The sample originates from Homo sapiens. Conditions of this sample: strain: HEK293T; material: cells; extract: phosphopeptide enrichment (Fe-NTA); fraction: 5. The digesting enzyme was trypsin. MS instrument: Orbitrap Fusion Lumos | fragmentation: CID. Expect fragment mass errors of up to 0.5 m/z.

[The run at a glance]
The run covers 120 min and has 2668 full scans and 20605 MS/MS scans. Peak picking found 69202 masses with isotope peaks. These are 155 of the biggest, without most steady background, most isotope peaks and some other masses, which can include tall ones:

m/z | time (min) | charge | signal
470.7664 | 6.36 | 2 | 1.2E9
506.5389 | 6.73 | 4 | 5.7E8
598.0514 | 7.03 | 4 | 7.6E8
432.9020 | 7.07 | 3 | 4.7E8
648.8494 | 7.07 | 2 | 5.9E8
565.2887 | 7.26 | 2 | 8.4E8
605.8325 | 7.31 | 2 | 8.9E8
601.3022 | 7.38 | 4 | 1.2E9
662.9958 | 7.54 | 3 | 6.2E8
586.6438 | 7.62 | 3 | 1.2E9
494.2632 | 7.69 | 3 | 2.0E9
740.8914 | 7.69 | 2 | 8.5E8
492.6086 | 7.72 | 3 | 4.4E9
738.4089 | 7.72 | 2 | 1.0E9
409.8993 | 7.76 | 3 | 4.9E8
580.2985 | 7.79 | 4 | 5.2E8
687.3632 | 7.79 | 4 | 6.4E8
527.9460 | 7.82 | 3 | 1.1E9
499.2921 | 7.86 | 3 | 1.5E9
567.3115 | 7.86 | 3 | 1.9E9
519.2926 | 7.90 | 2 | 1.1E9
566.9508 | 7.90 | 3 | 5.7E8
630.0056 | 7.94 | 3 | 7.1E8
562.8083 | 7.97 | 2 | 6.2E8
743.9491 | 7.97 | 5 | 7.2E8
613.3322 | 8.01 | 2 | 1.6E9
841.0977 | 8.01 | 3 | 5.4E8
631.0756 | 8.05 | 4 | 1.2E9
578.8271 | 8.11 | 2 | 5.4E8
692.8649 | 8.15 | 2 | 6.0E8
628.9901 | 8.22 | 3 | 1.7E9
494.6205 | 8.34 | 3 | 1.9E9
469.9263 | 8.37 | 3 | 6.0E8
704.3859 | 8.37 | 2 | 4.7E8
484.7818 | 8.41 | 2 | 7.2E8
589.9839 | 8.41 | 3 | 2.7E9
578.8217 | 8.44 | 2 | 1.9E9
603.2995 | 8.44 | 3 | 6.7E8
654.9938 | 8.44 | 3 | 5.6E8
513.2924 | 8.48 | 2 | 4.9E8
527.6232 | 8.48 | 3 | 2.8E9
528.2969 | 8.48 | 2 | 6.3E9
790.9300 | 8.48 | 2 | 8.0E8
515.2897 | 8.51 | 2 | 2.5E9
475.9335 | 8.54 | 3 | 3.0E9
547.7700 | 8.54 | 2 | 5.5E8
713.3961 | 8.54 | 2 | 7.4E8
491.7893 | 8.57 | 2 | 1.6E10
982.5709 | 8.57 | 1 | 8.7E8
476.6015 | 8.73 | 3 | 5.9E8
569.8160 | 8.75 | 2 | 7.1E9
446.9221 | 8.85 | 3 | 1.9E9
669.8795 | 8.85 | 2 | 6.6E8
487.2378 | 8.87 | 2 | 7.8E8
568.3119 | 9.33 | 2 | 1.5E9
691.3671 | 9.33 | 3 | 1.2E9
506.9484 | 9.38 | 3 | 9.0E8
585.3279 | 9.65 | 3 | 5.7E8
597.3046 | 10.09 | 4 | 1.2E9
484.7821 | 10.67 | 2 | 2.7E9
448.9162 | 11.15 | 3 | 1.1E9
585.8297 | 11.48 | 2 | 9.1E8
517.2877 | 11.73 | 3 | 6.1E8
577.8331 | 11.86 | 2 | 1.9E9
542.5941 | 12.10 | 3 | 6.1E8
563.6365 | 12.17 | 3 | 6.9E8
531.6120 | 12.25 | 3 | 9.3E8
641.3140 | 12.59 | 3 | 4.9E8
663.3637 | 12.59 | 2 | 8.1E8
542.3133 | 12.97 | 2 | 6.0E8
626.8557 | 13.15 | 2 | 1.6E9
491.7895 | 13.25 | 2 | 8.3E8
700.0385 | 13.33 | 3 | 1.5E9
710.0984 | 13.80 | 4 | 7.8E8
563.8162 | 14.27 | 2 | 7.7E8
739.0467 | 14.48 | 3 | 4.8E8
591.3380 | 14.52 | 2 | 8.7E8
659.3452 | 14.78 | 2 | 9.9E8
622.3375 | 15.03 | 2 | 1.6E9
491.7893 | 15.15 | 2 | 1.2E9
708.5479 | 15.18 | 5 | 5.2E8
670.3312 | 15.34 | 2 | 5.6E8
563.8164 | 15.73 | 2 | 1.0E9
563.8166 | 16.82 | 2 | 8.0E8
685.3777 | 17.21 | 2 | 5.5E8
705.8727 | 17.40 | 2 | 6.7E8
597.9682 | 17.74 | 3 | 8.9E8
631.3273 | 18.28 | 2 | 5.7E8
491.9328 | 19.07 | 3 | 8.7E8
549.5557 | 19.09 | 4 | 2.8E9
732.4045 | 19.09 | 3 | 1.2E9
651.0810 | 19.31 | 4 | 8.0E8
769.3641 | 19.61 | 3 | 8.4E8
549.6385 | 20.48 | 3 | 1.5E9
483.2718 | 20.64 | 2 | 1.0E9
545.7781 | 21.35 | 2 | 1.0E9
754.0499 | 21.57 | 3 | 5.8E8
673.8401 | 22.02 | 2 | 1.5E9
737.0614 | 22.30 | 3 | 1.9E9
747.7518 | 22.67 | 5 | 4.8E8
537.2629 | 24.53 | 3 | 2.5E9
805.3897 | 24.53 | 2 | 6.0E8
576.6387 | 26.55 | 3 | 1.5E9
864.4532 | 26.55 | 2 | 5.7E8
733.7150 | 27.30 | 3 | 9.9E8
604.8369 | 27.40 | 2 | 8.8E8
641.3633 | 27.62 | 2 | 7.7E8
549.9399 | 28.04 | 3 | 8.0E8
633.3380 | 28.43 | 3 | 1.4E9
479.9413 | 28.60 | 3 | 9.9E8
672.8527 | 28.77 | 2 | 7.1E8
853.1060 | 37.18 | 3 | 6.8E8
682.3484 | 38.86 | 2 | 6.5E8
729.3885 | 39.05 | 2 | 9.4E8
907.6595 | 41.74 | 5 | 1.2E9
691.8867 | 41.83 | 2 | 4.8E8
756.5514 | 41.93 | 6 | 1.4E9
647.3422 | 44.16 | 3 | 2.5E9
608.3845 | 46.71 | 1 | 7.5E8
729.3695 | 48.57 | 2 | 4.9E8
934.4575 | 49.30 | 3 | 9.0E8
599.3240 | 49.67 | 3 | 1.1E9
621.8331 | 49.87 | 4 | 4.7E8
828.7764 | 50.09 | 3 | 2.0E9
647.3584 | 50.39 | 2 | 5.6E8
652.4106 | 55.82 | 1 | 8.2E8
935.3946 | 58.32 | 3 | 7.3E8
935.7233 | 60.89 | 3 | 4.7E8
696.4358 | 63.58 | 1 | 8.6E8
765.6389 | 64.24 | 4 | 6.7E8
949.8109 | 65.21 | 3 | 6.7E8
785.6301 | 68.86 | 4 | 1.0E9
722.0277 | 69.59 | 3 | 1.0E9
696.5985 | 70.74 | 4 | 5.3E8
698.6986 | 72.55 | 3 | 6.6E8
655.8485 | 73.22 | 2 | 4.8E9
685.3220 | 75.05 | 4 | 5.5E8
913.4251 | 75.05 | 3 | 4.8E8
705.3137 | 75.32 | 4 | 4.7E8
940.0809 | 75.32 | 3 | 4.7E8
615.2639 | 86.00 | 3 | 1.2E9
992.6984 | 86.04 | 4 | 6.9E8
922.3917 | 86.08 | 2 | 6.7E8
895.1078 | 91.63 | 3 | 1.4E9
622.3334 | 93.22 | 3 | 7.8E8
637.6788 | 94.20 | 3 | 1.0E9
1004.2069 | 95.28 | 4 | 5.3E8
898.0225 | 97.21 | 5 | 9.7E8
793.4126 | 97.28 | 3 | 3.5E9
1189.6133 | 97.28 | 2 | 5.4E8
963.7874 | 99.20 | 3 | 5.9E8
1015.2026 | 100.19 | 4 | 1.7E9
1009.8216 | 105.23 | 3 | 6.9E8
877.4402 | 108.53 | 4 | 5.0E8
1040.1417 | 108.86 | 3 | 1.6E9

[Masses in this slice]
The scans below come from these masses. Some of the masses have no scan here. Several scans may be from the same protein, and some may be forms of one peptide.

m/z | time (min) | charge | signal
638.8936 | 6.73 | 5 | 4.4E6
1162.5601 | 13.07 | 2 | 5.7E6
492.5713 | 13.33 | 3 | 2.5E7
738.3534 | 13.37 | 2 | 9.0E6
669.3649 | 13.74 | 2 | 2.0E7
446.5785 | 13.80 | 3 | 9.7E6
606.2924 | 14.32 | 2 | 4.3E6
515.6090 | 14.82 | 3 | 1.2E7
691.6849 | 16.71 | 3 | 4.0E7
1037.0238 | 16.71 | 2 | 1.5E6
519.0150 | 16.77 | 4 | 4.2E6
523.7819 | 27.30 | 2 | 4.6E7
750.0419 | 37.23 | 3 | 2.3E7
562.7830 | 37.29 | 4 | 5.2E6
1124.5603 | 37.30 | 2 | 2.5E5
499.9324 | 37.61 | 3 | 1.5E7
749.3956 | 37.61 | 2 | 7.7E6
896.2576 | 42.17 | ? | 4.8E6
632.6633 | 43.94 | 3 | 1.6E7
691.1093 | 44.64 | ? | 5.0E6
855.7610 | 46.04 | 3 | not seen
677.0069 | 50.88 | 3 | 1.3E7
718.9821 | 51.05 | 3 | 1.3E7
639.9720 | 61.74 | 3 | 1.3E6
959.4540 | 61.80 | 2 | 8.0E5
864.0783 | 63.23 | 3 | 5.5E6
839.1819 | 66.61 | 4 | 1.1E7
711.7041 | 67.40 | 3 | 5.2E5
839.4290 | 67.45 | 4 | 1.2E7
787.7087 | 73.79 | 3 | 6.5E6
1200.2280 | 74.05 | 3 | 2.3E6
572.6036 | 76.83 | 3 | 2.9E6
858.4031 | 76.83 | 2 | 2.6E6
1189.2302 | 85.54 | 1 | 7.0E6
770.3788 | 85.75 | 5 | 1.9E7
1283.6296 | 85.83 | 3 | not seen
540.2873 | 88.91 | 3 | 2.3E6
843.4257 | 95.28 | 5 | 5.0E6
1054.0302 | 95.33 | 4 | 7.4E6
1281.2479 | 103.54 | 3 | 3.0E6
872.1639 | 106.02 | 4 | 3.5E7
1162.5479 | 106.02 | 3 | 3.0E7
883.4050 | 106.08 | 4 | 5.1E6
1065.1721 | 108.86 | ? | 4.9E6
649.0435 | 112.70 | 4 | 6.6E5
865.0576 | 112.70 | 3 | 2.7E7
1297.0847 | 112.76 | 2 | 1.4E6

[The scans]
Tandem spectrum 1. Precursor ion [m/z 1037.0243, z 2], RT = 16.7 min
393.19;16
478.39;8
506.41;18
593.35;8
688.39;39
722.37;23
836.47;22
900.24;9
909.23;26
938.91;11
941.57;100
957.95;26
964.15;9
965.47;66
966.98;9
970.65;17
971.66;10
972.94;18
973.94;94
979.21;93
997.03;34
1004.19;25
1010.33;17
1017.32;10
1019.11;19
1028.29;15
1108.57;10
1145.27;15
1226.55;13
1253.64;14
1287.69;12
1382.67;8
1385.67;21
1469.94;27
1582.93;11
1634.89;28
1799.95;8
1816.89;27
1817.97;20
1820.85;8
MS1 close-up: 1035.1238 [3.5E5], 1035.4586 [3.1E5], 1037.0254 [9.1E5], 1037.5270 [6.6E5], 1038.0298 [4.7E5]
Matches:
1. [+229.1629]-YISENES[+79.9663]PRPSQK[+229.1629] [0.99]
Protein: Ubiquitin carboxyl-terminal hydrolase 1 (USP1, O94782)
Fragment assignments: b1 393.19, a2 478.39, b2 506.41, b3 593.35, y4 688.39, b4 722.37, b5 836.47, y6 941.57, b6 965.47, parent-H2O^2 1028.29, y7 1108.57, y9-H3PO4 1253.64, b9-H3PO4 1287.69, y10-H3PO4 1382.67, b9 1385.67, y12-H3PO4 1582.93

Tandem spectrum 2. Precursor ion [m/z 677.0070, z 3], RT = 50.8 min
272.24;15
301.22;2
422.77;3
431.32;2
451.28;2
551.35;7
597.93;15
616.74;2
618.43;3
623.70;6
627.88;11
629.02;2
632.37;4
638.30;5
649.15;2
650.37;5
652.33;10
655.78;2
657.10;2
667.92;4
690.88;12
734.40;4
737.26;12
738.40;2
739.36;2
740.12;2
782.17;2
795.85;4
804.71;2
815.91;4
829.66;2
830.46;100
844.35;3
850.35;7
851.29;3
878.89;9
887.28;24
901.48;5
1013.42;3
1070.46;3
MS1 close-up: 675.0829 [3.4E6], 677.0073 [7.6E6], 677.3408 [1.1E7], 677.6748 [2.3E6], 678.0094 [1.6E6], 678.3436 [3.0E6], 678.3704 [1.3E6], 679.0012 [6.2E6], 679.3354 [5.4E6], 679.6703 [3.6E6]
Matches:
1. [+229.1629]-AYGSELYGPGRPLS[+79.9663]PR [0.99]
Protein: TANK-binding kinase 1-binding protein 1 (TBKBP1, A7MCY6)
Fragment assignments: y2 272.24, b1 301.22, y5-H3PO4 551.35, y11-H3PO4^2 597.93, y5 649.15, b11^2 690.88, y14-H3PO4^2 734.40, b5 737.26, b5 13C 738.40, b12^2 739.36, b13^2 795.85, y15-H3PO4^2 815.91, b14-H3PO4^2 830.46, y7-H2O 844.35, b6 850.35, b6 13C 851.29, b15-H3PO4^2 878.89, b7 1013.42, b8 1070.46

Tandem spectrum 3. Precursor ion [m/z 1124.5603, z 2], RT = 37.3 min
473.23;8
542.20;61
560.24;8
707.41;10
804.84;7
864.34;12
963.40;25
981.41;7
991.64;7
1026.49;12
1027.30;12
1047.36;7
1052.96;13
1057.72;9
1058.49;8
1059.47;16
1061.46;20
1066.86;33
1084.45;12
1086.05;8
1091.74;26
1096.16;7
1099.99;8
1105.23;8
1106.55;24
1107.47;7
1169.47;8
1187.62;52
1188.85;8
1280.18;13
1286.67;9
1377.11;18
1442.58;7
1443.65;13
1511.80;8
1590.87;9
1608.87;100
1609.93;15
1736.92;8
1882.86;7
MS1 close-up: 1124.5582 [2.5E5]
Matches:
1. [+229.1629]-NES[+79.9663]PPQVPVYNNSHK[+229.1629] [0.99]
Protein: CASP8-associated protein 2 (CASP8AP2, Q9UKL3)
Fragment assignments: b2 473.23, b3-H3PO4 542.20, y12^2 804.84, b6-H3PO4 864.34, b7-H3PO4 963.40, y6 991.64, b7 1061.46, y8 1187.62, y9 1286.67, y11 1511.80, y12-H2O 1590.87, y12 1608.87, y12 13C 1609.93

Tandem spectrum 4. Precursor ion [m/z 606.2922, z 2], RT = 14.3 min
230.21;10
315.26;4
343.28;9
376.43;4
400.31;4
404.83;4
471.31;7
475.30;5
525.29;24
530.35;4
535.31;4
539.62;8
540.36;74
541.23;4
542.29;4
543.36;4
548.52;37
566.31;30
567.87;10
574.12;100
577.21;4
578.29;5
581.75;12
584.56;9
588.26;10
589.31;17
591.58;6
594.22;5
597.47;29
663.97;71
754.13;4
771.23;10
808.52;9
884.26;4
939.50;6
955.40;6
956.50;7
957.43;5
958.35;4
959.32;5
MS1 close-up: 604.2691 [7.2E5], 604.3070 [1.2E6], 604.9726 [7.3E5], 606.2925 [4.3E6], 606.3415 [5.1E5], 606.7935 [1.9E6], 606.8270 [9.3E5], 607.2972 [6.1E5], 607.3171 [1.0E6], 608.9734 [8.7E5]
Matches:
1. [+229.1629]-LQS[+79.9663]PGNMR [0.99]
Protein: DNA-directed RNA polymerase I subunit RPA49 (POLR1E, Q9GZS1)
Fragment assignments: a1 315.26, b1 343.28, b2 471.31, b3-H3PO4 540.36, b3-H3PO4 13C 541.23, y5 574.12, parent-H2O^2 597.47, y7-H3PO4 771.23, b6-H3PO4 808.52, b7-H3PO4 939.50

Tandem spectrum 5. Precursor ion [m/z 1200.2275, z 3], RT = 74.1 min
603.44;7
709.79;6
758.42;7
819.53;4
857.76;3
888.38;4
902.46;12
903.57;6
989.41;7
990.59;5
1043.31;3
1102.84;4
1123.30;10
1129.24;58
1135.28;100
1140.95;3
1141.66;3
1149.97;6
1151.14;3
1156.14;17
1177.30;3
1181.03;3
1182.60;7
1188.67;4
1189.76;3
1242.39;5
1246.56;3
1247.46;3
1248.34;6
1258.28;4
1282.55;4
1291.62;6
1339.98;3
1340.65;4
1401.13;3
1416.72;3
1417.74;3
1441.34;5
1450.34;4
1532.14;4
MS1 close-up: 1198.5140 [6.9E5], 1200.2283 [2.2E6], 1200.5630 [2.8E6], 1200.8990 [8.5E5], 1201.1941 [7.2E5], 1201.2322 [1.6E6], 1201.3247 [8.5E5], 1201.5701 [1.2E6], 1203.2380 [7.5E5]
Matches:
1. [+229.1629]-SSQGTES[+79.9663]GK[+229.1629]DS[+79.9663]EQENGLGSLSPSDLNK[+229.1629] [0.50]
2. [+229.1629]-SS[+79.9663]QGTESGK[+229.1629]DS[+79.9663]EQENGLGSLSPSDLNK[+229.1629] [0.15]
3. [+229.1629]-S[+79.9663]SQGTESGK[+229.1629]DS[+79.9663]EQENGLGSLSPSDLNK[+229.1629] [0.15]
4. [+229.1629]-SSQGT[+79.9663]ESGK[+229.1629]DS[+79.9663]EQENGLGSLSPSDLNK[+229.1629] [0.10]
Protein: Telomerase-binding protein EST1A (SMG6, Q86US8)
Fragment assignments (first sequence): y3 603.44, b10^2 758.42, b6 819.53, b12-H3PO4^2 857.76, b7-H3PO4 888.38, y6 902.46, y6 13C 903.57, y8 1102.84, b18-H3PO4^2 1156.14, b17^2 1177.30, y20-H3PO4^2 1258.28, y12 1416.72, b10-H3PO4 1417.74, b23^2 1441.34

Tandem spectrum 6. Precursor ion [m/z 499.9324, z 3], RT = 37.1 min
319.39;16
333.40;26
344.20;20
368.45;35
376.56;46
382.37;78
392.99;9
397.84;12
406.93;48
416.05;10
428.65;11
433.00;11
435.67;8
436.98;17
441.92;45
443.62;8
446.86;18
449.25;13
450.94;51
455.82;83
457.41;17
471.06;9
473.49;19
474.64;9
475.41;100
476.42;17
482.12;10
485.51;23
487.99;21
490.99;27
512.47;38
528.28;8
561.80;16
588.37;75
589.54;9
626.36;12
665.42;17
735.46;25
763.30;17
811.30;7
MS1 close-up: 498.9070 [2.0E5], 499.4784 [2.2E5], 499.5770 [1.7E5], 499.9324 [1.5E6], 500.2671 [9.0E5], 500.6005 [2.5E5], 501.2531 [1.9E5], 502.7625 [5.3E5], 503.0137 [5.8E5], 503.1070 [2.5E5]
Matches:
1. [+229.1629]-S[+79.9663]NDHFIVK[+229.1629] [0.99]
Protein: CASP8-associated protein 2 (CASP8AP2, Q9UKL3)
Fragment assignments: b4-H3PO4^2 333.40, y4^2 368.45, y1 376.56, b4^2 382.37, b5-H3PO4^2 406.93, y5^2 436.98, b5-H2O^2 446.86, b5^2 455.82, y2-H2O 457.41, y2 475.41, y2 13C 476.42, b6^2 512.47, b3-H3PO4 528.28, b7^2 561.80, y3 588.37, y3 13C 589.54, b3 626.36, b4-H3PO4 665.42, y4 735.46, b4 763.30

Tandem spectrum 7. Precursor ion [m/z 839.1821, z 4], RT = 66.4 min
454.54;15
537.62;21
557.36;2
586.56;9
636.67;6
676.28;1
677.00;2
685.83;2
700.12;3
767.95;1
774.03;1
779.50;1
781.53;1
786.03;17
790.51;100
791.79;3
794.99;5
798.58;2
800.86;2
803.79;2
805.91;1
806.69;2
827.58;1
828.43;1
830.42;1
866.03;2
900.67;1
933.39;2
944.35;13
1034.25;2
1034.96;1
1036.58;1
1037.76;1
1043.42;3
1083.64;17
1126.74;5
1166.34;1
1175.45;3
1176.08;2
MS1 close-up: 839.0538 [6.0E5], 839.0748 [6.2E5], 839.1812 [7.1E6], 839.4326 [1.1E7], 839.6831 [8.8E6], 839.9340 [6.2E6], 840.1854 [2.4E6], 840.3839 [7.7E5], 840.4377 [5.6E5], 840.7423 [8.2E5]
Matches:
1. [+229.1629]-AATAARPPAPPPAPQPPSPT[+79.9663]PS[+79.9663]PPRPTLAR [0.45]
2. [+229.1629]-AATAARPPAPPPAPQPPS[+79.9663]PTPS[+79.9663]PPRPTLAR [0.40]
Protein: Proline-rich AKT1 substrate 1 (AKT1S1, Q96B36)
Fragment assignments (first sequence): y8^2 454.54, y10-H3PO4^2 or y9^2 537.62, y10^2 586.56, b13^2 700.12, y15^2 866.03, b18-H2O^2 944.35, b20-H3PO4^2 1043.42, b22-H3PO4^2 1175.45

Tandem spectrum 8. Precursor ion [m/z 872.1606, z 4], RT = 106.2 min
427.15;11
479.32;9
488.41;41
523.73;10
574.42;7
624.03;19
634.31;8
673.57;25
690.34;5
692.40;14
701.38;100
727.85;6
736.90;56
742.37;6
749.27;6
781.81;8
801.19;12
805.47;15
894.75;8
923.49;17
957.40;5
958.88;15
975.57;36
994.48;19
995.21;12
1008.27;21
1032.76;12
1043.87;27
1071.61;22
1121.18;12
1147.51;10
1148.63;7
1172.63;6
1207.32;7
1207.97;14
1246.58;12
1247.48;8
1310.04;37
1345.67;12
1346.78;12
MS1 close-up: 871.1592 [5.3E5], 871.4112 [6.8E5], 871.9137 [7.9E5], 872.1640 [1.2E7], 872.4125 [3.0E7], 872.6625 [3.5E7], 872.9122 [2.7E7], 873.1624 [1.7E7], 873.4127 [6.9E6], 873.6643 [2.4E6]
Matches:
1. [+229.1629]-ISIFDNLDVVS[+79.9663]EDEEAPEEAPENGSNK[+229.1629] [0.85]
Protein: Peregrin (BRPF1, P55201)
Fragment assignments: b8^2 574.42, b9^2 624.03, y4 634.31, b10^2 673.57, b4 690.34, y13^2 801.19, b5 805.47, b14-H3PO4^2 894.75, y7-NH3 957.40, b15-H3PO4^2 958.88, b16-H3PO4^2 994.48, b15^2 1008.27, b7 1032.76, b16^2 1043.87, b8 1147.51, b8 13C 1148.63, b20-H3PO4^2 1207.97, b9 1246.58, b10 1345.67, b10 13C 1346.78

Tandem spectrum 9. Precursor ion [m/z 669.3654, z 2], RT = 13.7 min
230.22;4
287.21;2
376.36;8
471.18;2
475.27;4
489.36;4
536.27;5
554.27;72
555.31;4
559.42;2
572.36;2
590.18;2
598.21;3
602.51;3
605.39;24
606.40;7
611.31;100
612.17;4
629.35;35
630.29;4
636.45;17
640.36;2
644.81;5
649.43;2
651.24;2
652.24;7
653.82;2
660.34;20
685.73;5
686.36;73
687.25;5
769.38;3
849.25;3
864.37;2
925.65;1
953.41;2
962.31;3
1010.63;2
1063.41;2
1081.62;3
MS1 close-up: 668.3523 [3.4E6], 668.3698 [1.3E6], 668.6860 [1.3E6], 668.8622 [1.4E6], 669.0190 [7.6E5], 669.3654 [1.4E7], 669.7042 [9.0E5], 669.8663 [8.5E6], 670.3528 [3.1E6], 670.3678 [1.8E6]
Matches:
1. [+229.1629]-GPST[+79.9663]PNVK[+229.1629] [0.95]
Protein: Isoform 2 of Ubiquitin carboxyl-terminal hydrolase 15 (USP15, Q9Y4E8-2)
Fragment assignments: b1 287.21, y1 376.36, b3 471.18, y2 475.27, b4-H3PO4 554.27, b4-H3PO4 13C 555.31, b5-H3PO4 651.24, b4 652.24, parent-H2O^2 660.34, y4 686.36, y4 13C 687.25, y5-H3PO4 769.38, b7-H3PO4 864.37, y7-H3PO4 953.41, b7 962.31

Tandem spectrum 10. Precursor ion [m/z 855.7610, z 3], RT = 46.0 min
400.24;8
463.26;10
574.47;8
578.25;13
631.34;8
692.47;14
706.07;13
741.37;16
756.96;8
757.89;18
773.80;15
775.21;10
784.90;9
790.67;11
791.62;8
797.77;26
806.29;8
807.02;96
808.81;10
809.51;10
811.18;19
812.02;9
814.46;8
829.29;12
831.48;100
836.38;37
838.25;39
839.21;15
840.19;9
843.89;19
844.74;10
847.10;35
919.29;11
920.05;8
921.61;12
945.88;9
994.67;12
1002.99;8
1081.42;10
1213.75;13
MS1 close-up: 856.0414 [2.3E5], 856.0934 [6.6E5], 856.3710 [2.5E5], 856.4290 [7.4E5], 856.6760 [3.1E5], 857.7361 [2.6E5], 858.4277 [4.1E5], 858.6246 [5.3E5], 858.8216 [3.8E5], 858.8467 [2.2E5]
Matches:
1. [+229.1629]-RLSQISAGET[+79.9663]EYNTQDSK[+229.1629] [0.55]
2. [+229.1629]-RLSQIS[+79.9663]AGETEYNTQDSK[+229.1629] [0.15]
3. [+229.1629]-RLS[+79.9663]QISAGETEYNTQDSK[+229.1629] [0.15]
Protein: Neurobeachin-like protein 1 (NBEAL1, Q6ZS30)
Fragment assignments (first sequence): y2 463.26, y3 578.25, b11-H3PO4^2 692.47, b11^2 741.37, b12-H3PO4^2 773.80, y11^2 790.67, b5-H2O 809.51, y6 or b14-H2O^2 921.61, b15-H3PO4^2 945.88, b15^2 994.67, b16-H3PO4^2 1002.99, y8 1213.75

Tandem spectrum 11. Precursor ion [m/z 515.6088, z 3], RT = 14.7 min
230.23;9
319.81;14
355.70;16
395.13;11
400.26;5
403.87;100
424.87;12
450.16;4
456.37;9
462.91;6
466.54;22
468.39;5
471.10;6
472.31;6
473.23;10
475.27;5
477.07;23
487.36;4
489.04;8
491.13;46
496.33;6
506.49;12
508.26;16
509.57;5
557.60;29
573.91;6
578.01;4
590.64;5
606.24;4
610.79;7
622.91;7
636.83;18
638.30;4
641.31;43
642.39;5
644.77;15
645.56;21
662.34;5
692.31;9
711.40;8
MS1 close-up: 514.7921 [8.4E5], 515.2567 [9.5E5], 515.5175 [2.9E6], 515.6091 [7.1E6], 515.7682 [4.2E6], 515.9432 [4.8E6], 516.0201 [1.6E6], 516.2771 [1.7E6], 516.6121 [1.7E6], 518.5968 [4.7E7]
Matches:
1. [+229.1629]-AVSAT[+79.9663]PPRPPSR [0.75]
2. [+229.1629]-AVS[+79.9663]ATPPRPPSR [0.25]
Protein: Dual E2 ubiquitin-conjugating enzyme/E3 ubiquitin-protein ligase BIRC6 (BIRC6, Q9NR09)
Fragment assignments (first sequence): y6^2 355.70, b2 400.26, y7^2 403.87, y4 456.37, b3 487.36, b8-H3PO4^2 496.33, y11^2 622.91, b11-H3PO4^2 636.83, b5-H3PO4 641.31

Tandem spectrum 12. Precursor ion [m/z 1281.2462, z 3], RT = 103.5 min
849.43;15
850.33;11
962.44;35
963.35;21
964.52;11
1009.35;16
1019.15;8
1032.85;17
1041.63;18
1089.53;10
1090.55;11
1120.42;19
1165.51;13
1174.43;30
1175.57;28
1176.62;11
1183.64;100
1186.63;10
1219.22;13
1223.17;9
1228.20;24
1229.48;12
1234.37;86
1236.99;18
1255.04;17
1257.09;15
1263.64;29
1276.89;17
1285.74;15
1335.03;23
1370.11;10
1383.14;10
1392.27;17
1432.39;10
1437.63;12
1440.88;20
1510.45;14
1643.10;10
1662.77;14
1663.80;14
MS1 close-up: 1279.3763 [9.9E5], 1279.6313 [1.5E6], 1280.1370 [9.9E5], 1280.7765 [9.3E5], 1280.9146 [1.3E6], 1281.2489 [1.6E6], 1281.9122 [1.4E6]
Matches:
1. [+229.1629]-FASAENIPDLPYDYSSSLESVADETS[+79.9663]PEREGR isolated at M+1 [0.30]
2. [+229.1629]-FASAENIPDLPYDYSSS[+79.9663]LESVADETSPEREGR isolated at M+1 [0.15]
3. [+229.1629]-FASAENIPDLPYDYSS[+79.9663]SLESVADETSPEREGR isolated at M+1 [0.15]
4. [+229.1629]-FASAENIPDLPYDYSSSLES[+79.9663]VADETSPEREGR isolated at M+1 [0.10]
Protein: Biotin--protein ligase (HLCS, P50747), if the peptide is right
Fragment assignments (first sequence): b6 849.43, b7 962.44, b7 13C 963.35, b19^2 1165.51, b9 1174.43, b9 13C 1175.57, y21^2 1229.48, b13 or b28^2 1662.77

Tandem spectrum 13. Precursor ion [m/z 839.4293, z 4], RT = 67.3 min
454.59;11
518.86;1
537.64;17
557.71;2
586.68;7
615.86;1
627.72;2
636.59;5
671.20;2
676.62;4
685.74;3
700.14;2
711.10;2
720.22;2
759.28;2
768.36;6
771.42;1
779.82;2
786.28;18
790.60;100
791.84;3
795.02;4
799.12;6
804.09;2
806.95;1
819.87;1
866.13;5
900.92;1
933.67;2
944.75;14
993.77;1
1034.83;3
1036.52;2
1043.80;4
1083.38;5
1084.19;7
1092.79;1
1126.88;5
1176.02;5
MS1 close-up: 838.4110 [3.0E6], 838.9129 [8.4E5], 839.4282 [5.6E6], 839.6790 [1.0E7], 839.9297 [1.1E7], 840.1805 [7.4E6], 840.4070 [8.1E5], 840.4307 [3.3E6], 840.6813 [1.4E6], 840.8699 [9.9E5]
Matches:
1. [+229.1629]-AATAARPPAPPPAPQPPSPT[+79.9663]PS[+79.9663]PPRPTLAR isolated at M+1 [0.30]
2. [+229.1629]-AATAARPPAPPPAPQ[+0.9840]PPS[+79.9663]PTPS[+79.9663]PPRPTLAR [0.25]
3. [+229.1629]-AATAARPPAPPPAPQPPS[+79.9663]PTPS[+79.9663]PPRPTLAR isolated at M+1 [0.25]
4. [+229.1629]-AATAARPPAPPPAPQPPS[+79.9663]PT[+79.9663]PSPPRPTLAR isolated at M+1 [0.05]
Protein: Proline-rich AKT1 substrate 1 (AKT1S1, Q96B36)
Fragment assignments (first sequence): y8^2 454.59, y10-H3PO4^2 or y9^2 537.64, b13^2 700.14, y14-H3PO4^2 768.36, y15^2 866.13

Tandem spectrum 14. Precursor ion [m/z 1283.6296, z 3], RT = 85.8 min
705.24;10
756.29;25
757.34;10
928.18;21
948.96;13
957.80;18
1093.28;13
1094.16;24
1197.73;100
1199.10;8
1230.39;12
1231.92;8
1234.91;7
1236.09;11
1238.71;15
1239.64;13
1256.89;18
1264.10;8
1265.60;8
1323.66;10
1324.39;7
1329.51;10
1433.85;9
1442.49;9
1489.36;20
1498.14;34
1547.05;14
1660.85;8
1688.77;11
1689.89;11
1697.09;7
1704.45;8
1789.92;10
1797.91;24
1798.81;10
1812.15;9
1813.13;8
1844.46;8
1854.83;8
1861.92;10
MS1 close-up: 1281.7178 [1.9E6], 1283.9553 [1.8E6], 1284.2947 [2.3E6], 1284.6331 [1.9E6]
Matches:
1. [+229.1629]-NSPLDELEEGEIRS[+79.9663]DSETSK[+229.1629]PQESFEK[+229.1629] isolated at M+1 [0.45]
2. [+229.1629]-NS[+79.9663]PLDELEEGEIRSDSETSK[+229.1629]PQESFEK[+229.1629] isolated at M+1 [0.10]
3. [+229.1629]-NSPLDELEEGEIRSDS[+79.9663]ETSK[+229.1629]PQESFEK[+229.1629] isolated at M+1 [0.10]
4. [+229.1629]-NSPLDELEEGEIRSDSETS[+79.9663]K[+229.1629]PQESFEK[+229.1629] isolated at M+1 [0.05]
Protein: CASP8-associated protein 2 (CASP8AP2, Q9UKL3), if the peptide is right
Fragment assignments (first sequence): b5 756.29, b5 13C 757.34, y12^2 928.18, b15-H3PO4^2 948.96, y7 1093.28, b20-H3PO4^2 1329.51, b11 1442.49, y22-H3PO4^2 1498.14, y22^2 1547.05, y24^2 1660.85, y12 1854.83

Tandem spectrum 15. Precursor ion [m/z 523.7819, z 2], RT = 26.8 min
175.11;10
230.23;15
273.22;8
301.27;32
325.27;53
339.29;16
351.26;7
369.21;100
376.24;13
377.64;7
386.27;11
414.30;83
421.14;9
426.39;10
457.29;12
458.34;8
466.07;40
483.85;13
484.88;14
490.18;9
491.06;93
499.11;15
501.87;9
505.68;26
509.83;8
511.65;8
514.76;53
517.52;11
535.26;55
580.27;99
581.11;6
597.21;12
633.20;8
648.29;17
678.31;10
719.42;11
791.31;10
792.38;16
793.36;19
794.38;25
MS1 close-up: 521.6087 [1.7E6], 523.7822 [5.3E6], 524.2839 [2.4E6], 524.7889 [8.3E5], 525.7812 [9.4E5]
Matches:
1. [+229.1629]-APS[+79.9663]LPPR [0.50]
Protein: AN1-type zinc finger protein 3 (ZFAND3, Q9H8U3), if the peptide is right
Fragment assignments: y1 175.11, a1 273.22, b1 301.27, y5^2 325.27, y3-H2O 351.26, y3 369.21, parent-H2O^2 514.76, b4-H3PO4 580.27, b4-H3PO4 13C 581.11, y6-H3PO4 648.29, b4 678.31

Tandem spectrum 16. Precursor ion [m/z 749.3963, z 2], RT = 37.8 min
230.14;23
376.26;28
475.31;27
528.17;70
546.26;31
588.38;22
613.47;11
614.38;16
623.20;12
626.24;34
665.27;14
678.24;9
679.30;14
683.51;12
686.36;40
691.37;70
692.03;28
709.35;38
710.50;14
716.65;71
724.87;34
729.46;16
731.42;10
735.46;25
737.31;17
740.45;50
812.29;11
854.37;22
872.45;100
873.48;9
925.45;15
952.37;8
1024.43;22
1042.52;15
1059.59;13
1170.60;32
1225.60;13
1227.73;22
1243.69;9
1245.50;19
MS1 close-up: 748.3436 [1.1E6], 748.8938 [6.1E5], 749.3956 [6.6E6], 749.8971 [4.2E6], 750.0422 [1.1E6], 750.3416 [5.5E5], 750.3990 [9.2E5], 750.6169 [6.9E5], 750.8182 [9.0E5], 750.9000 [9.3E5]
Same neutral mass as scan 6, in a different charge state. The peaks in common include that scan's b3, y1, y2, y3 and y4.
Matches:
1. [+229.1629]-S[+79.9663]NDHFIVK[+229.1629] [0.99]
Protein: CASP8-associated protein 2 (CASP8AP2, Q9UKL3)
Fragment assignments: y1 376.26, y2 475.31, b3-H3PO4 528.17, y3 588.38, b3 626.24, b4-H3PO4 665.27, y4 735.46, parent-H2O^2 740.45, b5-H3PO4 812.29, y5 872.45, y5 13C 873.48, b6-H3PO4 925.45, b7-H3PO4 1024.43

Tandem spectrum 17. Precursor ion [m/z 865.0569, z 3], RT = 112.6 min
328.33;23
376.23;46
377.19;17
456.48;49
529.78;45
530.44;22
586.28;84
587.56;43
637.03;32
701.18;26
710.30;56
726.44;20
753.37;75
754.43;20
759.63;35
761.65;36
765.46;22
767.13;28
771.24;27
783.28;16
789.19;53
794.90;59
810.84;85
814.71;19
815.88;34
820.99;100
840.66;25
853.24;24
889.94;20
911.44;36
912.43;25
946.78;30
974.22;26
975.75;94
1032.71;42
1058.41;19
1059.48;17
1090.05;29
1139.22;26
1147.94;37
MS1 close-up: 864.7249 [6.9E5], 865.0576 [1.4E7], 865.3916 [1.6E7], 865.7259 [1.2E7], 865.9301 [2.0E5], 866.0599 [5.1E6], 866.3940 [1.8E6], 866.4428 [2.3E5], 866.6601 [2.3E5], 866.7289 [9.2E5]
Matches:
1. [+42.0106]-AADDDNGDGTSLFDVFSAS[+79.9663]PLK[+229.1629] [0.99]
Protein: CASP8-associated protein 2 (CASP8AP2, Q9UKL3)
Fragment assignments: y4-H3PO4^2 328.33, y1 376.23, y1 13C 377.19, y7^2 or b5 529.78, y3 586.28, b12^2 587.56, b7 701.18, y5-H3PO4 726.44, y4 753.37, y4 13C 754.43, y11^2 767.13, y12^2 810.84, y14-H3PO4^2 840.66, y14^2 889.94, y6 911.44, y6 13C 912.43, y15^2 946.78, b10 974.22, y16^2 975.75, y17^2 1032.71, y7 1058.41, y18^2 1090.05, y19^2 1147.94

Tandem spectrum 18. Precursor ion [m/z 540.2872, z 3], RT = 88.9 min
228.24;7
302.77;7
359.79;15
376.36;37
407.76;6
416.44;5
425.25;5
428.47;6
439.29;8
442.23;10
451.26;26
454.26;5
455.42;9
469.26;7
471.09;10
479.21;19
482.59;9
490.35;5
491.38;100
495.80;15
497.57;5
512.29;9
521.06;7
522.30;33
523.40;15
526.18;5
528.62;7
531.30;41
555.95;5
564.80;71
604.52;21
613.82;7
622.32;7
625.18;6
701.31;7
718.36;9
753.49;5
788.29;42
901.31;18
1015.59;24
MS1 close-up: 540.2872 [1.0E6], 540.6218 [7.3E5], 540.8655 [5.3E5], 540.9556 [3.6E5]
Matches:
1. [+229.1629]-SLDY[+79.9663]LNLDK[+229.1629] [0.60]
2. [+229.1629]-S[+79.9663]LDYLNLDK[+229.1629] [0.40]
Protein: Macrophage immunometabolism regulator (MACIR, Q96GV9)
Fragment assignments (first sequence): y3^2 302.77, y4^2 359.79, y1 376.36, y5^2 416.44, b5-H2O^2 442.23, b5^2 451.26, y2 491.38, b7-H2O^2 555.95, b7^2 564.80, y3 604.52, b8^2 622.32, y4 718.36, b4 788.29, b5 901.31, b6 1015.59

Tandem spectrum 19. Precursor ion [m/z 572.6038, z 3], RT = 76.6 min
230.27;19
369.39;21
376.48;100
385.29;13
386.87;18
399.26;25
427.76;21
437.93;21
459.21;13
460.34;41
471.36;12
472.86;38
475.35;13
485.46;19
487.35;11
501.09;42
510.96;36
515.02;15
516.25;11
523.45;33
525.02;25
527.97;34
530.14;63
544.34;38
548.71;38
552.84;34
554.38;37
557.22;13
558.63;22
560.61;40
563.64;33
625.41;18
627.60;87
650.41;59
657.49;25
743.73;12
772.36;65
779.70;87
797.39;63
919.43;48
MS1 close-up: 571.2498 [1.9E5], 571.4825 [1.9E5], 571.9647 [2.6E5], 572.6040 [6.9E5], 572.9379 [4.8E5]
Matches:
1. [+229.1629]-ALENDFFNS[+79.9663]PPR [0.99]
Protein: Putative RRN3-like protein RRN3P2 (RRN3P2, A6NIE6) (or a close relative)
Fragment assignments: y3 369.39, b5^2 386.87, y6^2 399.26, b6^2 460.34, y7^2 472.86, b7-H2O^2 525.02, y8^2 530.14, b9-H3PO4^2 625.41, y5 650.41, b4 657.49, b5 772.36, y6 797.39, b6 919.43

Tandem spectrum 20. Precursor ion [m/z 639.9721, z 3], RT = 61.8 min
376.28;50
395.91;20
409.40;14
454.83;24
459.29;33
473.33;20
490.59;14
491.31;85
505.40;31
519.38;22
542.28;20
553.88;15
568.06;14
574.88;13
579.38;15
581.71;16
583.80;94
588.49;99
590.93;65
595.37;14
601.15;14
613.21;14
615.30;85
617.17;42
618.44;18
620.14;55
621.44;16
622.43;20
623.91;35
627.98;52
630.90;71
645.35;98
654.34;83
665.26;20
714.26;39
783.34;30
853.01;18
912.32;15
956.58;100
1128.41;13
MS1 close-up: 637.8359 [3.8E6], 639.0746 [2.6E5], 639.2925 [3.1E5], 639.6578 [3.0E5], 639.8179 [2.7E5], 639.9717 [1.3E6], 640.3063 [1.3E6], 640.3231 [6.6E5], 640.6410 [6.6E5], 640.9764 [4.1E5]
Matches:
1. [+229.1629]-TQWPS[+79.9663]PEEYDK[+229.1629] [0.99]
Protein: Zinc fingers and homeoboxes protein 1 (ZHX1, Q9UKY1)
Fragment assignments: y1 376.28, b6-H3PO4^2 454.83, b2 459.29, y2-H2O 473.33, y2 491.31, y6^2 505.40, b7-H3PO4^2 519.38, b8-H3PO4^2 583.80, y8-H3PO4^2 or y7^2 588.49, b8-H2O^2 623.91, b3 645.35, y3 654.34, b9-H3PO4^2 665.26, b9^2 714.26, y4 783.34, y5 912.32

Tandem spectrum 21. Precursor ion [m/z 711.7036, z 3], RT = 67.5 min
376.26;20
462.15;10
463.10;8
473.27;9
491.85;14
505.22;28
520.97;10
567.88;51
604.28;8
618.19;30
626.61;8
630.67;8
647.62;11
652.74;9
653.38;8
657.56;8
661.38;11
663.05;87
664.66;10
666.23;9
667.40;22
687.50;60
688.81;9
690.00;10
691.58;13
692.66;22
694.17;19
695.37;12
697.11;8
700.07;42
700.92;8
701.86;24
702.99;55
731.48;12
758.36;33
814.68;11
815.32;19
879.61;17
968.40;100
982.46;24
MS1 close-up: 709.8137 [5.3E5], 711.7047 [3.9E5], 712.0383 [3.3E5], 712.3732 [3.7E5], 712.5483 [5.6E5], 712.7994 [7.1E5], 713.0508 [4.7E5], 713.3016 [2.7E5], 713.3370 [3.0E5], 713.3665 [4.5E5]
Matches:
1. [+229.1629]-RESAT[+79.9663]ADAGYAILEK[+229.1629] [0.45]
2. [+229.1629]-RES[+79.9663]ATADAGYAILEK[+229.1629] [0.35]
3. [+229.1629]-RESATADAGY[+79.9663]AILEK[+229.1629] [0.15]
Protein: RNA-binding protein 10 (RBM10, P98175)
Fragment assignments (first sequence): y1 376.26, y2 505.22, b7^2 520.97, y3 618.19, b11-H3PO4^2 652.74, b10^2 666.23, b11^2 701.86, y4 731.48, b12^2 758.36, b13^2 815.32, b14^2 879.61

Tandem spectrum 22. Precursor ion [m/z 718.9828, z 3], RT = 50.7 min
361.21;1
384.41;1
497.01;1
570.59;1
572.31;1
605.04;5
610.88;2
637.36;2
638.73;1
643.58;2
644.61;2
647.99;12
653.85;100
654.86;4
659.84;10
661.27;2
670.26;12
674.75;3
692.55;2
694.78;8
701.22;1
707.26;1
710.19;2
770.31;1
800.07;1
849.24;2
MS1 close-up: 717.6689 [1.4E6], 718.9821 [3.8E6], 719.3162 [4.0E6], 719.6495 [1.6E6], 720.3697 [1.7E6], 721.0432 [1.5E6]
Matches:
1. [+229.1629]-RPHFPQFS[+79.9663]YS[+79.9663]ASGRE [0.40]
2. [+229.1629]-RPHFPQFS[+79.9663]YSAS[+79.9663]GRE [0.30]
3. [+229.1629]-RPHFPQFS[+79.9663]Y[+79.9663]SASGRE [0.10]
Protein: RAC-gamma serine/threonine-protein kinase (AKT3, Q9Y243)
Fragment assignments (first sequence): b8-H3PO4^2 605.04, b8^2 653.85, b14^3 670.26, y11^2 694.78

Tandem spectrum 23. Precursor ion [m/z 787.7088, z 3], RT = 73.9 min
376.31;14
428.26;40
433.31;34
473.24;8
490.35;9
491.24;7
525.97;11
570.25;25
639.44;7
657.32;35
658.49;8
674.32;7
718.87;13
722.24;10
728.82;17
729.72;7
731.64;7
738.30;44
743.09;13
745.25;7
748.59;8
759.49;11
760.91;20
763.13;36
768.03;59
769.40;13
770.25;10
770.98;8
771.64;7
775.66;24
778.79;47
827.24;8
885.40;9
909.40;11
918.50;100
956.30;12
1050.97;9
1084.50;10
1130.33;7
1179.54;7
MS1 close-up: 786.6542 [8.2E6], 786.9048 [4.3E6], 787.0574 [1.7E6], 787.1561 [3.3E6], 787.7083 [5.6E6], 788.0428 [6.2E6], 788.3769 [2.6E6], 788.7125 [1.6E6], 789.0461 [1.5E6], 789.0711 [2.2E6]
Matches:
1. [+229.1629]-ES[+79.9663]PGSSEFFQEAVSHGK[+229.1629] [0.90]
2. [+229.1629]-ESPGSS[+79.9663]EFFQEAVSHGK[+229.1629] [0.05]
Protein: Mesoderm induction early response protein 1 (MIER1, Q8N108)
Fragment assignments (first sequence): y1 376.31, b2-H3PO4 428.26, y2 433.31, b2 525.97, y3 570.25, y4 657.32, y4 13C 658.49, b11-H3PO4^2 718.87, y11-H2O^2 745.25, b11^2 768.03, y6 827.24, b7-H3PO4 885.40, y15-H2O^2 909.40, y15^2 918.50, y8 1084.50, b8 1130.33, b9-H3PO4 1179.54

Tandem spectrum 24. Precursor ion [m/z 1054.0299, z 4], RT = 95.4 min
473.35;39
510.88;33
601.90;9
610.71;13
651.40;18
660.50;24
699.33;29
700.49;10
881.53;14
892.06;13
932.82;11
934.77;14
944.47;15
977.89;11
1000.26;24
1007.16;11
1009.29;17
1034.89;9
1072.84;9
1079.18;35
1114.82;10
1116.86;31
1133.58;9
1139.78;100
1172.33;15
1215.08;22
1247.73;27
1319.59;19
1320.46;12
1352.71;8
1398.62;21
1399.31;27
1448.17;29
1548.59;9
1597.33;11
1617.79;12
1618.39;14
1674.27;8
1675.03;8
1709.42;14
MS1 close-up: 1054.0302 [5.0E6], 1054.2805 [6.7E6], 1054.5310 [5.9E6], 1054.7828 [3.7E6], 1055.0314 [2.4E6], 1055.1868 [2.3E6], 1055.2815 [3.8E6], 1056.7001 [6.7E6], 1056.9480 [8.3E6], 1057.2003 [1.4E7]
Matches:
1. [+229.1629]-REDFQDISVPVQEDELSK[+229.1629]VEESSEIS[+79.9663]PEPK[+229.1629] [0.98]
Protein: Ubiquitin carboxyl-terminal hydrolase 1 (USP1, O94782)
Fragment assignments: y2 473.35, b6^2 510.88, b8^2 610.71, b9^2 660.50, y4 699.33, y4 13C 700.49, y6-H3PO4 881.53, b19^3 892.06, b20^3 934.77, b14^2 944.47, b21^3 977.89, b15-H2O^2 or b15-NH3^2 1000.26, b22^3 1007.16, b15^2 1009.29, b24^3 1079.18, y16-H3PO4^2 1114.82, b25^3 1116.86, b7 1133.58, b26-H3PO4^3 1139.78, y17-H3PO4^2 or b26^3 1172.33, b28-H3PO4^3 1215.08, b28^3 1247.73, b9 1319.59, b9 13C 1320.46, b10-H2O or y21-H3PO4^2 1398.62, y20^2 1399.31, y21^2 or y22-H3PO4^2 1448.17, y24-H3PO4^2 1548.59, y24^2 1597.33, b24^2 1617.79, b25^2 1674.27

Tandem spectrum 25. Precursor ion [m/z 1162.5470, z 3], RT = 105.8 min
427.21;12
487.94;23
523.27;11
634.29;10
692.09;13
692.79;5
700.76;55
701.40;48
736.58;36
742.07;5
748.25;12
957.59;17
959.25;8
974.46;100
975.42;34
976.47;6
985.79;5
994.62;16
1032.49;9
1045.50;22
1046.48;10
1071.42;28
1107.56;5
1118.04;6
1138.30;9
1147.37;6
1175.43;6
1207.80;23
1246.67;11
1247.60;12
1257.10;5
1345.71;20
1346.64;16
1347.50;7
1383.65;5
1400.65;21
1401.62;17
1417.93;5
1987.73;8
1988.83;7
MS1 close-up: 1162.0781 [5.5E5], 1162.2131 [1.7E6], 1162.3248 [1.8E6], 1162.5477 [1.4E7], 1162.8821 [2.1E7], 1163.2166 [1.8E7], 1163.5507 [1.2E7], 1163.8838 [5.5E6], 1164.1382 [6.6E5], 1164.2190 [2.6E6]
The same neutral mass as scan 8, at another charge and at about the same time. Recurring here: scan 8's b7, b9, b10 and y4.
Matches:
1. [+229.1629]-ISIFDNLDVVS[+79.9663]EDEEAPEEAPENGSNK[+229.1629] [0.90]
Protein: Peregrin (BRPF1, P55201)
Fragment assignments: y7^2 487.94, y8^2 523.27, y4 634.29, y11^2 700.76, y12^2 736.58, y5 748.25, b15-H3PO4^2 959.25, y7 974.46, y7 13C 975.42, b16-H3PO4^2 994.62, b7 1032.49, y8 1045.50, y8 13C 1046.48, y17^2 or y18-H3PO4^2 1071.42, b18-H3PO4^2 1107.56, b18-H2O^2 1147.37, b20-H3PO4^2 1207.80, b9 1246.67, b20-H2O^2 1247.60, b10 1345.71, b10 13C 1346.64, y11-NH3 1383.65, y11 1400.65, y11 13C 1401.62

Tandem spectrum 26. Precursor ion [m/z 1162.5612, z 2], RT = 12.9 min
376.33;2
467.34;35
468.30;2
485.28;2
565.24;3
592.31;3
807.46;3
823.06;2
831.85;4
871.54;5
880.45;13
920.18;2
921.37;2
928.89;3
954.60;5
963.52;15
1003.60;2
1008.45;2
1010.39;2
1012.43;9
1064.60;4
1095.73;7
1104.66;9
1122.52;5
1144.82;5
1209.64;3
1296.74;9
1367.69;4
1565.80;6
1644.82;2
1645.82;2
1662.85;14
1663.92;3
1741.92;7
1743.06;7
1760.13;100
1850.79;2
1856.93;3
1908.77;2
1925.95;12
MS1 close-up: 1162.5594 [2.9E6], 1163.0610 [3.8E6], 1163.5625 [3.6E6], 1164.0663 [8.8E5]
Matches:
1. [+229.1629]-APS[+79.9663]PPPTASNSSNSQSEK[+229.1629] [0.98]
Protein: Mesoderm induction early response protein 1 (MIER1, Q8N108)
Fragment assignments: y1 376.33, b3-H3PO4 467.34, b3-H3PO4 13C 468.30, b3 565.24, y3 592.31, y5 807.46, y14-H2O^2 823.06, y14^2 831.85, y15-H2O^2 871.54, y15^2 880.45, y17-H3PO4^2 963.52, y17-H2O^2 1003.60, y7 1008.45, y17^2 1012.43, y8 1095.73, y9 1209.64, y10 1296.74, y11 1367.69, y13 1565.80, y14-H2O 1644.82, y14 1662.85, y14 13C 1663.92, y15-H2O 1741.92, y15-H2O 13C 1743.06, y15 1760.13, b17-H3PO4 1850.79, y17-H3PO4 1925.95

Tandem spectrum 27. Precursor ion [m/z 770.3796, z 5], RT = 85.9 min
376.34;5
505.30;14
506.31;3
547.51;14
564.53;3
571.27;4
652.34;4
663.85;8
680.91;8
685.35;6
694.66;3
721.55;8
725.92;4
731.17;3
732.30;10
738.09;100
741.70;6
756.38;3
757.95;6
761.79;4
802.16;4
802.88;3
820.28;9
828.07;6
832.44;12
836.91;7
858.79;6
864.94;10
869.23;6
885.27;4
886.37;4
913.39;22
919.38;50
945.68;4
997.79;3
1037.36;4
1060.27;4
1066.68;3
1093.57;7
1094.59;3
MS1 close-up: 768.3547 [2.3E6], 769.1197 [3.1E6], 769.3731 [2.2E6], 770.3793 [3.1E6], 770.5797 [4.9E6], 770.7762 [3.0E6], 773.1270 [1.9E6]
Matches:
1. [+229.1629]-NSPLDELEEGEIRS[+79.9663]DSETSK[+229.1629]PQESFEK[+229.1629] [0.30]
2. [+229.1629]-NSPLDELEEGEIRSDS[+79.9663]ETSK[+229.1629]PQESFEK[+229.1629] [0.25]
3. [+229.1629]-NSPLDELEEGEIRSDSETS[+79.9663]K[+229.1629]PQESFEK[+229.1629] [0.15]
4. [+229.1629]-NS[+79.9663]PLDELEEGEIRSDSETSK[+229.1629]PQESFEK[+229.1629] [0.10]
Protein: CASP8-associated protein 2 (CASP8AP2, Q9UKL3), if the peptide is right
Fragment assignments (first sequence): y1 376.34, y2 505.30, y2 13C 506.31, y7^2 547.51, y3 652.34, y8^2 725.92, b5 756.38, y10^2 820.28, y18-H3PO4^3 832.44, y18^3 864.94, b20^3 919.38, y7 1093.57, y7 13C 1094.59

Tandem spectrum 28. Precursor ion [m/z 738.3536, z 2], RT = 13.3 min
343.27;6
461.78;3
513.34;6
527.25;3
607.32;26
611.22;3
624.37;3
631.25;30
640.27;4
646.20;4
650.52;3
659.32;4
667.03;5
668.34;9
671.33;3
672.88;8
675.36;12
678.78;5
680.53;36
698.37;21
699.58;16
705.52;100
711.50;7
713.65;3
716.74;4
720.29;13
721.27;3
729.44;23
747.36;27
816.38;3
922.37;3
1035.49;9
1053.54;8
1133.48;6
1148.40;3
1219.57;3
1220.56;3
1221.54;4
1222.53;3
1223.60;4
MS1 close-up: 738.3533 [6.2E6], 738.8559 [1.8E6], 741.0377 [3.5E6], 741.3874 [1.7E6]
Matches:
1. [+229.1629]-SNMS[+79.9663]PHGLPAR [0.90]
2. [+229.1629]-S[+79.9663]NMSPHGLPAR [0.10]
Protein: Metastasis-associated protein MTA1 (MTA1, Q13330)
Fragment assignments (first sequence): y3 343.27, b7-H3PO4^2 461.78, y5 513.34, b4-H3PO4 631.25, y6 650.52, y7 747.36, y8-H3PO4 816.38, b7-H3PO4 922.37, b8-H3PO4 1035.49, b8 1133.48

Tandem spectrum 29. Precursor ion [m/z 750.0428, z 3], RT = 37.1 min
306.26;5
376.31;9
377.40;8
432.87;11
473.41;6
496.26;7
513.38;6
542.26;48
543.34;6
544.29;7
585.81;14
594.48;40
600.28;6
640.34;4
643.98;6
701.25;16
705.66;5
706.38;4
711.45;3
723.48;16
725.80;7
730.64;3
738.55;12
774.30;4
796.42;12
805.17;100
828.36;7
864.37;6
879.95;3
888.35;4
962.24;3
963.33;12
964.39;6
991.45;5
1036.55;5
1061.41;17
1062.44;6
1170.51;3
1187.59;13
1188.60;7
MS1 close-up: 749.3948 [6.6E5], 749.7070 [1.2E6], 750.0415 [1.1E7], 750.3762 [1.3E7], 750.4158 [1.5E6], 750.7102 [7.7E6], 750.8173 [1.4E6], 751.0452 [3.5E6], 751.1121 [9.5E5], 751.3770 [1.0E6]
Same neutral mass as scan 3, at another charge and at about the same time. Shared peaks include scan 3's b7, y6, y8 and y12^2.
Matches:
1. [+229.1629]-NES[+79.9663]PPQVPVYNNSHK[+229.1629] [0.99]
Protein: CASP8-associated protein 2 (CASP8AP2, Q9UKL3)
Fragment assignments: y1 376.31, b6-H3PO4^2 432.87, y2 513.38, b3-H3PO4 542.26, b3-H3PO4 13C 543.34, y8-NH3^2 or y8-H2O^2 585.81, y8^2 594.48, y3 600.28, b3 640.34, y9^2 643.98, y12-NH3^2 or y12-H2O^2 796.42, y12^2 805.17, y5 828.36, b6-H3PO4 864.37, b6 962.24, y6 991.45, b7 1061.41, b7 13C 1062.44, y8 1187.59, y8 13C 1188.60

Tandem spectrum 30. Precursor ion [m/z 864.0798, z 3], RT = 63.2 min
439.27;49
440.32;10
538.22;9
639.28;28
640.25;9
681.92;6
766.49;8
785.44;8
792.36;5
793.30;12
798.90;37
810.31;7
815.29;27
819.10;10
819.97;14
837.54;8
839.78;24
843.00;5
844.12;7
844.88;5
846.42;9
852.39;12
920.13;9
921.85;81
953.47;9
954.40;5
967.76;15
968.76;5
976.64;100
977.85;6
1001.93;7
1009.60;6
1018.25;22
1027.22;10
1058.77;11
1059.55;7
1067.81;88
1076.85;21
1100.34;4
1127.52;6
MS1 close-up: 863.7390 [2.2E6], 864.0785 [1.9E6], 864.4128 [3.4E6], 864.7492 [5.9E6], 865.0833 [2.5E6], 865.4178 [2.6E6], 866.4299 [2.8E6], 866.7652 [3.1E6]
Matches:
1. [+229.1629]-LIEAEDNMNCQM[+15.9949]SNITVTYR [0.70]
2. [+229.1629]-LIEAEDNM[+15.9949]NCQMSNITVTYR [0.15]
Protein: Small nuclear ribonucleoprotein Sm D3 (SNRPD3, P62318)
Fragment assignments (first sequence): y3 439.27, y3 13C 440.32, y4 538.22, y5 639.28, y5 13C 640.25, b10^2 681.92, b5 785.44, b12-H2O^2 810.31, b14^2 920.13, y8 953.47, y8 13C 954.40, y16^2 or b15-H2O^2 967.76, b15^2 976.64, b16^2 1027.22, y18^2 or b17-H2O^2 1067.81, b17^2 1076.85

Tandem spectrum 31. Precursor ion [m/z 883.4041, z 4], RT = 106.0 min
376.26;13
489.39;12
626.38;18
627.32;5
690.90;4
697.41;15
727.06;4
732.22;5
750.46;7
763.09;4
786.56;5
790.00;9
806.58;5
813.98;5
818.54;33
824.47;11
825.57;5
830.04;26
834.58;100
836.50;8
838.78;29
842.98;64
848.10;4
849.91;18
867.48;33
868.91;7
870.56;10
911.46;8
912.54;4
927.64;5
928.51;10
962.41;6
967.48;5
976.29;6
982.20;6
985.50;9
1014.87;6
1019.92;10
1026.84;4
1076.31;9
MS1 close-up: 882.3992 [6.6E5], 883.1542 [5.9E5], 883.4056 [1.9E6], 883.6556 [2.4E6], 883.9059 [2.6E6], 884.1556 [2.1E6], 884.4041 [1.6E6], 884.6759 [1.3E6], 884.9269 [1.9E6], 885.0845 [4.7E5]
Matches: no reliable match

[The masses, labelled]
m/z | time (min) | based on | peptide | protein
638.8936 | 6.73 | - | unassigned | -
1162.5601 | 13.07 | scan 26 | [+229.1629]-APS[+79.9663]PPPTASNSSNSQSEK[+229.1629] | MIER1
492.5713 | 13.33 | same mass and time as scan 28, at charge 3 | [+229.1629]-SNMS[+79.9663]PHGLPAR (site uncertain) | MTA1
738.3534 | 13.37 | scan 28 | [+229.1629]-SNMS[+79.9663]PHGLPAR (site uncertain) | MTA1
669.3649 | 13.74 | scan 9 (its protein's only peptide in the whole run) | [+229.1629]-GPST[+79.9663]PNVK[+229.1629] | USP15 (rests on one peptide)
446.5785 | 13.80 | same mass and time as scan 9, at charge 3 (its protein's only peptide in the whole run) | [+229.1629]-GPST[+79.9663]PNVK[+229.1629] | USP15 (rests on one peptide)
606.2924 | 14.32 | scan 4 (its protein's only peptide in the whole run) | [+229.1629]-LQS[+79.9663]PGNMR | POLR1E (rests on one peptide)
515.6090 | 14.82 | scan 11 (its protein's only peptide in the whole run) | [+229.1629]-AVSAT[+79.9663]PPRPPSR (site uncertain) | BIRC6 (rests on one peptide)
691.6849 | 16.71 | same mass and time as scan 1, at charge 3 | [+229.1629]-YISENES[+79.9663]PRPSQK[+229.1629] | USP1
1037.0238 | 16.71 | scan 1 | [+229.1629]-YISENES[+79.9663]PRPSQK[+229.1629] | USP1
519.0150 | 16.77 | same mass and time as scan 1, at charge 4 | [+229.1629]-YISENES[+79.9663]PRPSQK[+229.1629] | USP1
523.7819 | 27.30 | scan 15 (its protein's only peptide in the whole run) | [+229.1629]-APS[+79.9663]LPPR (uncertain) | ZFAND3, if the peptide is right (rests on one peptide)
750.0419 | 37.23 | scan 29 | [+229.1629]-NES[+79.9663]PPQVPVYNNSHK[+229.1629] | CASP8AP2
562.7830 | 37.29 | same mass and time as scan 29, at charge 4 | [+229.1629]-NES[+79.9663]PPQVPVYNNSHK[+229.1629] | CASP8AP2
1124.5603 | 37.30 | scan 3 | [+229.1629]-NES[+79.9663]PPQVPVYNNSHK[+229.1629] | CASP8AP2
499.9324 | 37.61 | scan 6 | [+229.1629]-S[+79.9663]NDHFIVK[+229.1629] | CASP8AP2
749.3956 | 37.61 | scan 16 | [+229.1629]-S[+79.9663]NDHFIVK[+229.1629] | CASP8AP2
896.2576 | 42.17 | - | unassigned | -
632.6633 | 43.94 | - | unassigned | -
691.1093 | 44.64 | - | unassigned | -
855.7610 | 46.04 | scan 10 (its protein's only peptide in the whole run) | [+229.1629]-RLSQISAGET[+79.9663]EYNTQDSK[+229.1629] (site uncertain) | NBEAL1 (rests on one peptide)
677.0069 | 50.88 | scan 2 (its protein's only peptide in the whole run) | [+229.1629]-AYGSELYGPGRPLS[+79.9663]PR | TBKBP1 (rests on one peptide)
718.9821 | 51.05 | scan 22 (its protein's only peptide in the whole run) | [+229.1629]-RPHFPQFS[+79.9663]YS[+79.9663]ASGRE (site uncertain) | AKT3 (rests on one peptide)
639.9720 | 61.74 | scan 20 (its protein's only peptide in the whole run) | [+229.1629]-TQWPS[+79.9663]PEEYDK[+229.1629] | ZHX1 (rests on one peptide)
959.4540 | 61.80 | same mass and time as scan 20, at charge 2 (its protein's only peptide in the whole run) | [+229.1629]-TQWPS[+79.9663]PEEYDK[+229.1629] | ZHX1 (rests on one peptide)
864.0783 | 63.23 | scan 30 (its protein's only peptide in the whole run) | [+229.1629]-LIEAEDNMNCQM[+15.9949]SNITVTYR (site uncertain) | SNRPD3 (rests on one peptide)
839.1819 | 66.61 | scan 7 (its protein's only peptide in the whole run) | [+229.1629]-AATAARPPAPPPAPQPPSPT[+79.9663]PS[+79.9663]PPRPTLAR (site uncertain) | AKT1S1 (rests on one peptide)
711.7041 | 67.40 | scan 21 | [+229.1629]-RESAT[+79.9663]ADAGYAILEK[+229.1629] (site uncertain) | RBM10
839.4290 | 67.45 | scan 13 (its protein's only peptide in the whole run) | [+229.1629]-AATAARPPAPPPAPQPPSPT[+79.9663]PS[+79.9663]PPRPTLAR isolated at M+1 (modification uncertain) | AKT1S1 (rests on one peptide)
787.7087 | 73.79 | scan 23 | [+229.1629]-ES[+79.9663]PGSSEFFQEAVSHGK[+229.1629] (site uncertain) | MIER1
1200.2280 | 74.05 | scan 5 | [+229.1629]-SSQGTES[+79.9663]GK[+229.1629]DS[+79.9663]EQENGLGSLSPSDLNK[+229.1629] (site uncertain) | SMG6
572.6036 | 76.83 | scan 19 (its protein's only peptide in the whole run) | [+229.1629]-ALENDFFNS[+79.9663]PPR | RRN3P2 (or a close relative) (rests on one peptide)
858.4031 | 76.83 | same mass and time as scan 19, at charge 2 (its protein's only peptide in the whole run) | [+229.1629]-ALENDFFNS[+79.9663]PPR | RRN3P2 (or a close relative) (rests on one peptide)
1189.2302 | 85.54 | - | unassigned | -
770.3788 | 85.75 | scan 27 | [+229.1629]-NSPLDELEEGEIRS[+79.9663]DSETSK[+229.1629]PQESFEK[+229.1629] (only a guess) | CASP8AP2, if the peptide is right
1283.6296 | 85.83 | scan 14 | [+229.1629]-NSPLDELEEGEIRS[+79.9663]DSETSK[+229.1629]PQESFEK[+229.1629] isolated at M+1 (only a guess) | CASP8AP2, if the peptide is right
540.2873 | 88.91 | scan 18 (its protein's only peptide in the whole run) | [+229.1629]-SLDY[+79.9663]LNLDK[+229.1629] (site uncertain) | MACIR (rests on one peptide)
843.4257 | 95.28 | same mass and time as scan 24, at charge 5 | [+229.1629]-REDFQDISVPVQEDELSK[+229.1629]VEESSEIS[+79.9663]PEPK[+229.1629] | USP1
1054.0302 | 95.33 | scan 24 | [+229.1629]-REDFQDISVPVQEDELSK[+229.1629]VEESSEIS[+79.9663]PEPK[+229.1629] | USP1
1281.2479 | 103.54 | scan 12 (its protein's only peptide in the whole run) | [+229.1629]-FASAENIPDLPYDYSSSLESVADETS[+79.9663]PEREGR isolated at M+1 (only a guess) | HLCS, if the peptide is right (rests on one peptide)
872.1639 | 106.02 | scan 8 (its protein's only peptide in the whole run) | [+229.1629]-ISIFDNLDVVS[+79.9663]EDEEAPEEAPENGSNK[+229.1629] | BRPF1 (rests on one peptide)
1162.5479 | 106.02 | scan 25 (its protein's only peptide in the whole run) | [+229.1629]-ISIFDNLDVVS[+79.9663]EDEEAPEEAPENGSNK[+229.1629] | BRPF1 (rests on one peptide)
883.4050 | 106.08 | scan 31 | unassigned | -
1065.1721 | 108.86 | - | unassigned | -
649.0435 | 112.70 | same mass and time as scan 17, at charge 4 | [+42.0106]-AADDDNGDGTSLFDVFSAS[+79.9663]PLK[+229.1629] | CASP8AP2
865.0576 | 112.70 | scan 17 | [+42.0106]-AADDDNGDGTSLFDVFSAS[+79.9663]PLK[+229.1629] | CASP8AP2
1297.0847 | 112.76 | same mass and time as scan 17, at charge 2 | [+42.0106]-AADDDNGDGTSLFDVFSAS[+79.9663]PLK[+229.1629] | CASP8AP2

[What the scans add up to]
- Scans 1 and 24: 2 peptides of Ubiquitin carboxyl-terminal hydrolase 1 (USP1, O94782). These scans cover residues 321-333 and 450-479 of its 785 residues.
- Scans 3, 6, 16, 17 and 29: 3 peptides of CASP8-associated protein 2 (CASP8AP2, Q9UKL3). These scans cover residues 2-23, 873-887 and 1537-1544 of its 1982 residues. Scans 14 and 27 may belong here too.
- Scans 23 and 26: 2 peptides of Mesoderm induction early response protein 1 (MIER1, Q8N108). These scans cover residues 375-392 and 487-503 of its 512 residues.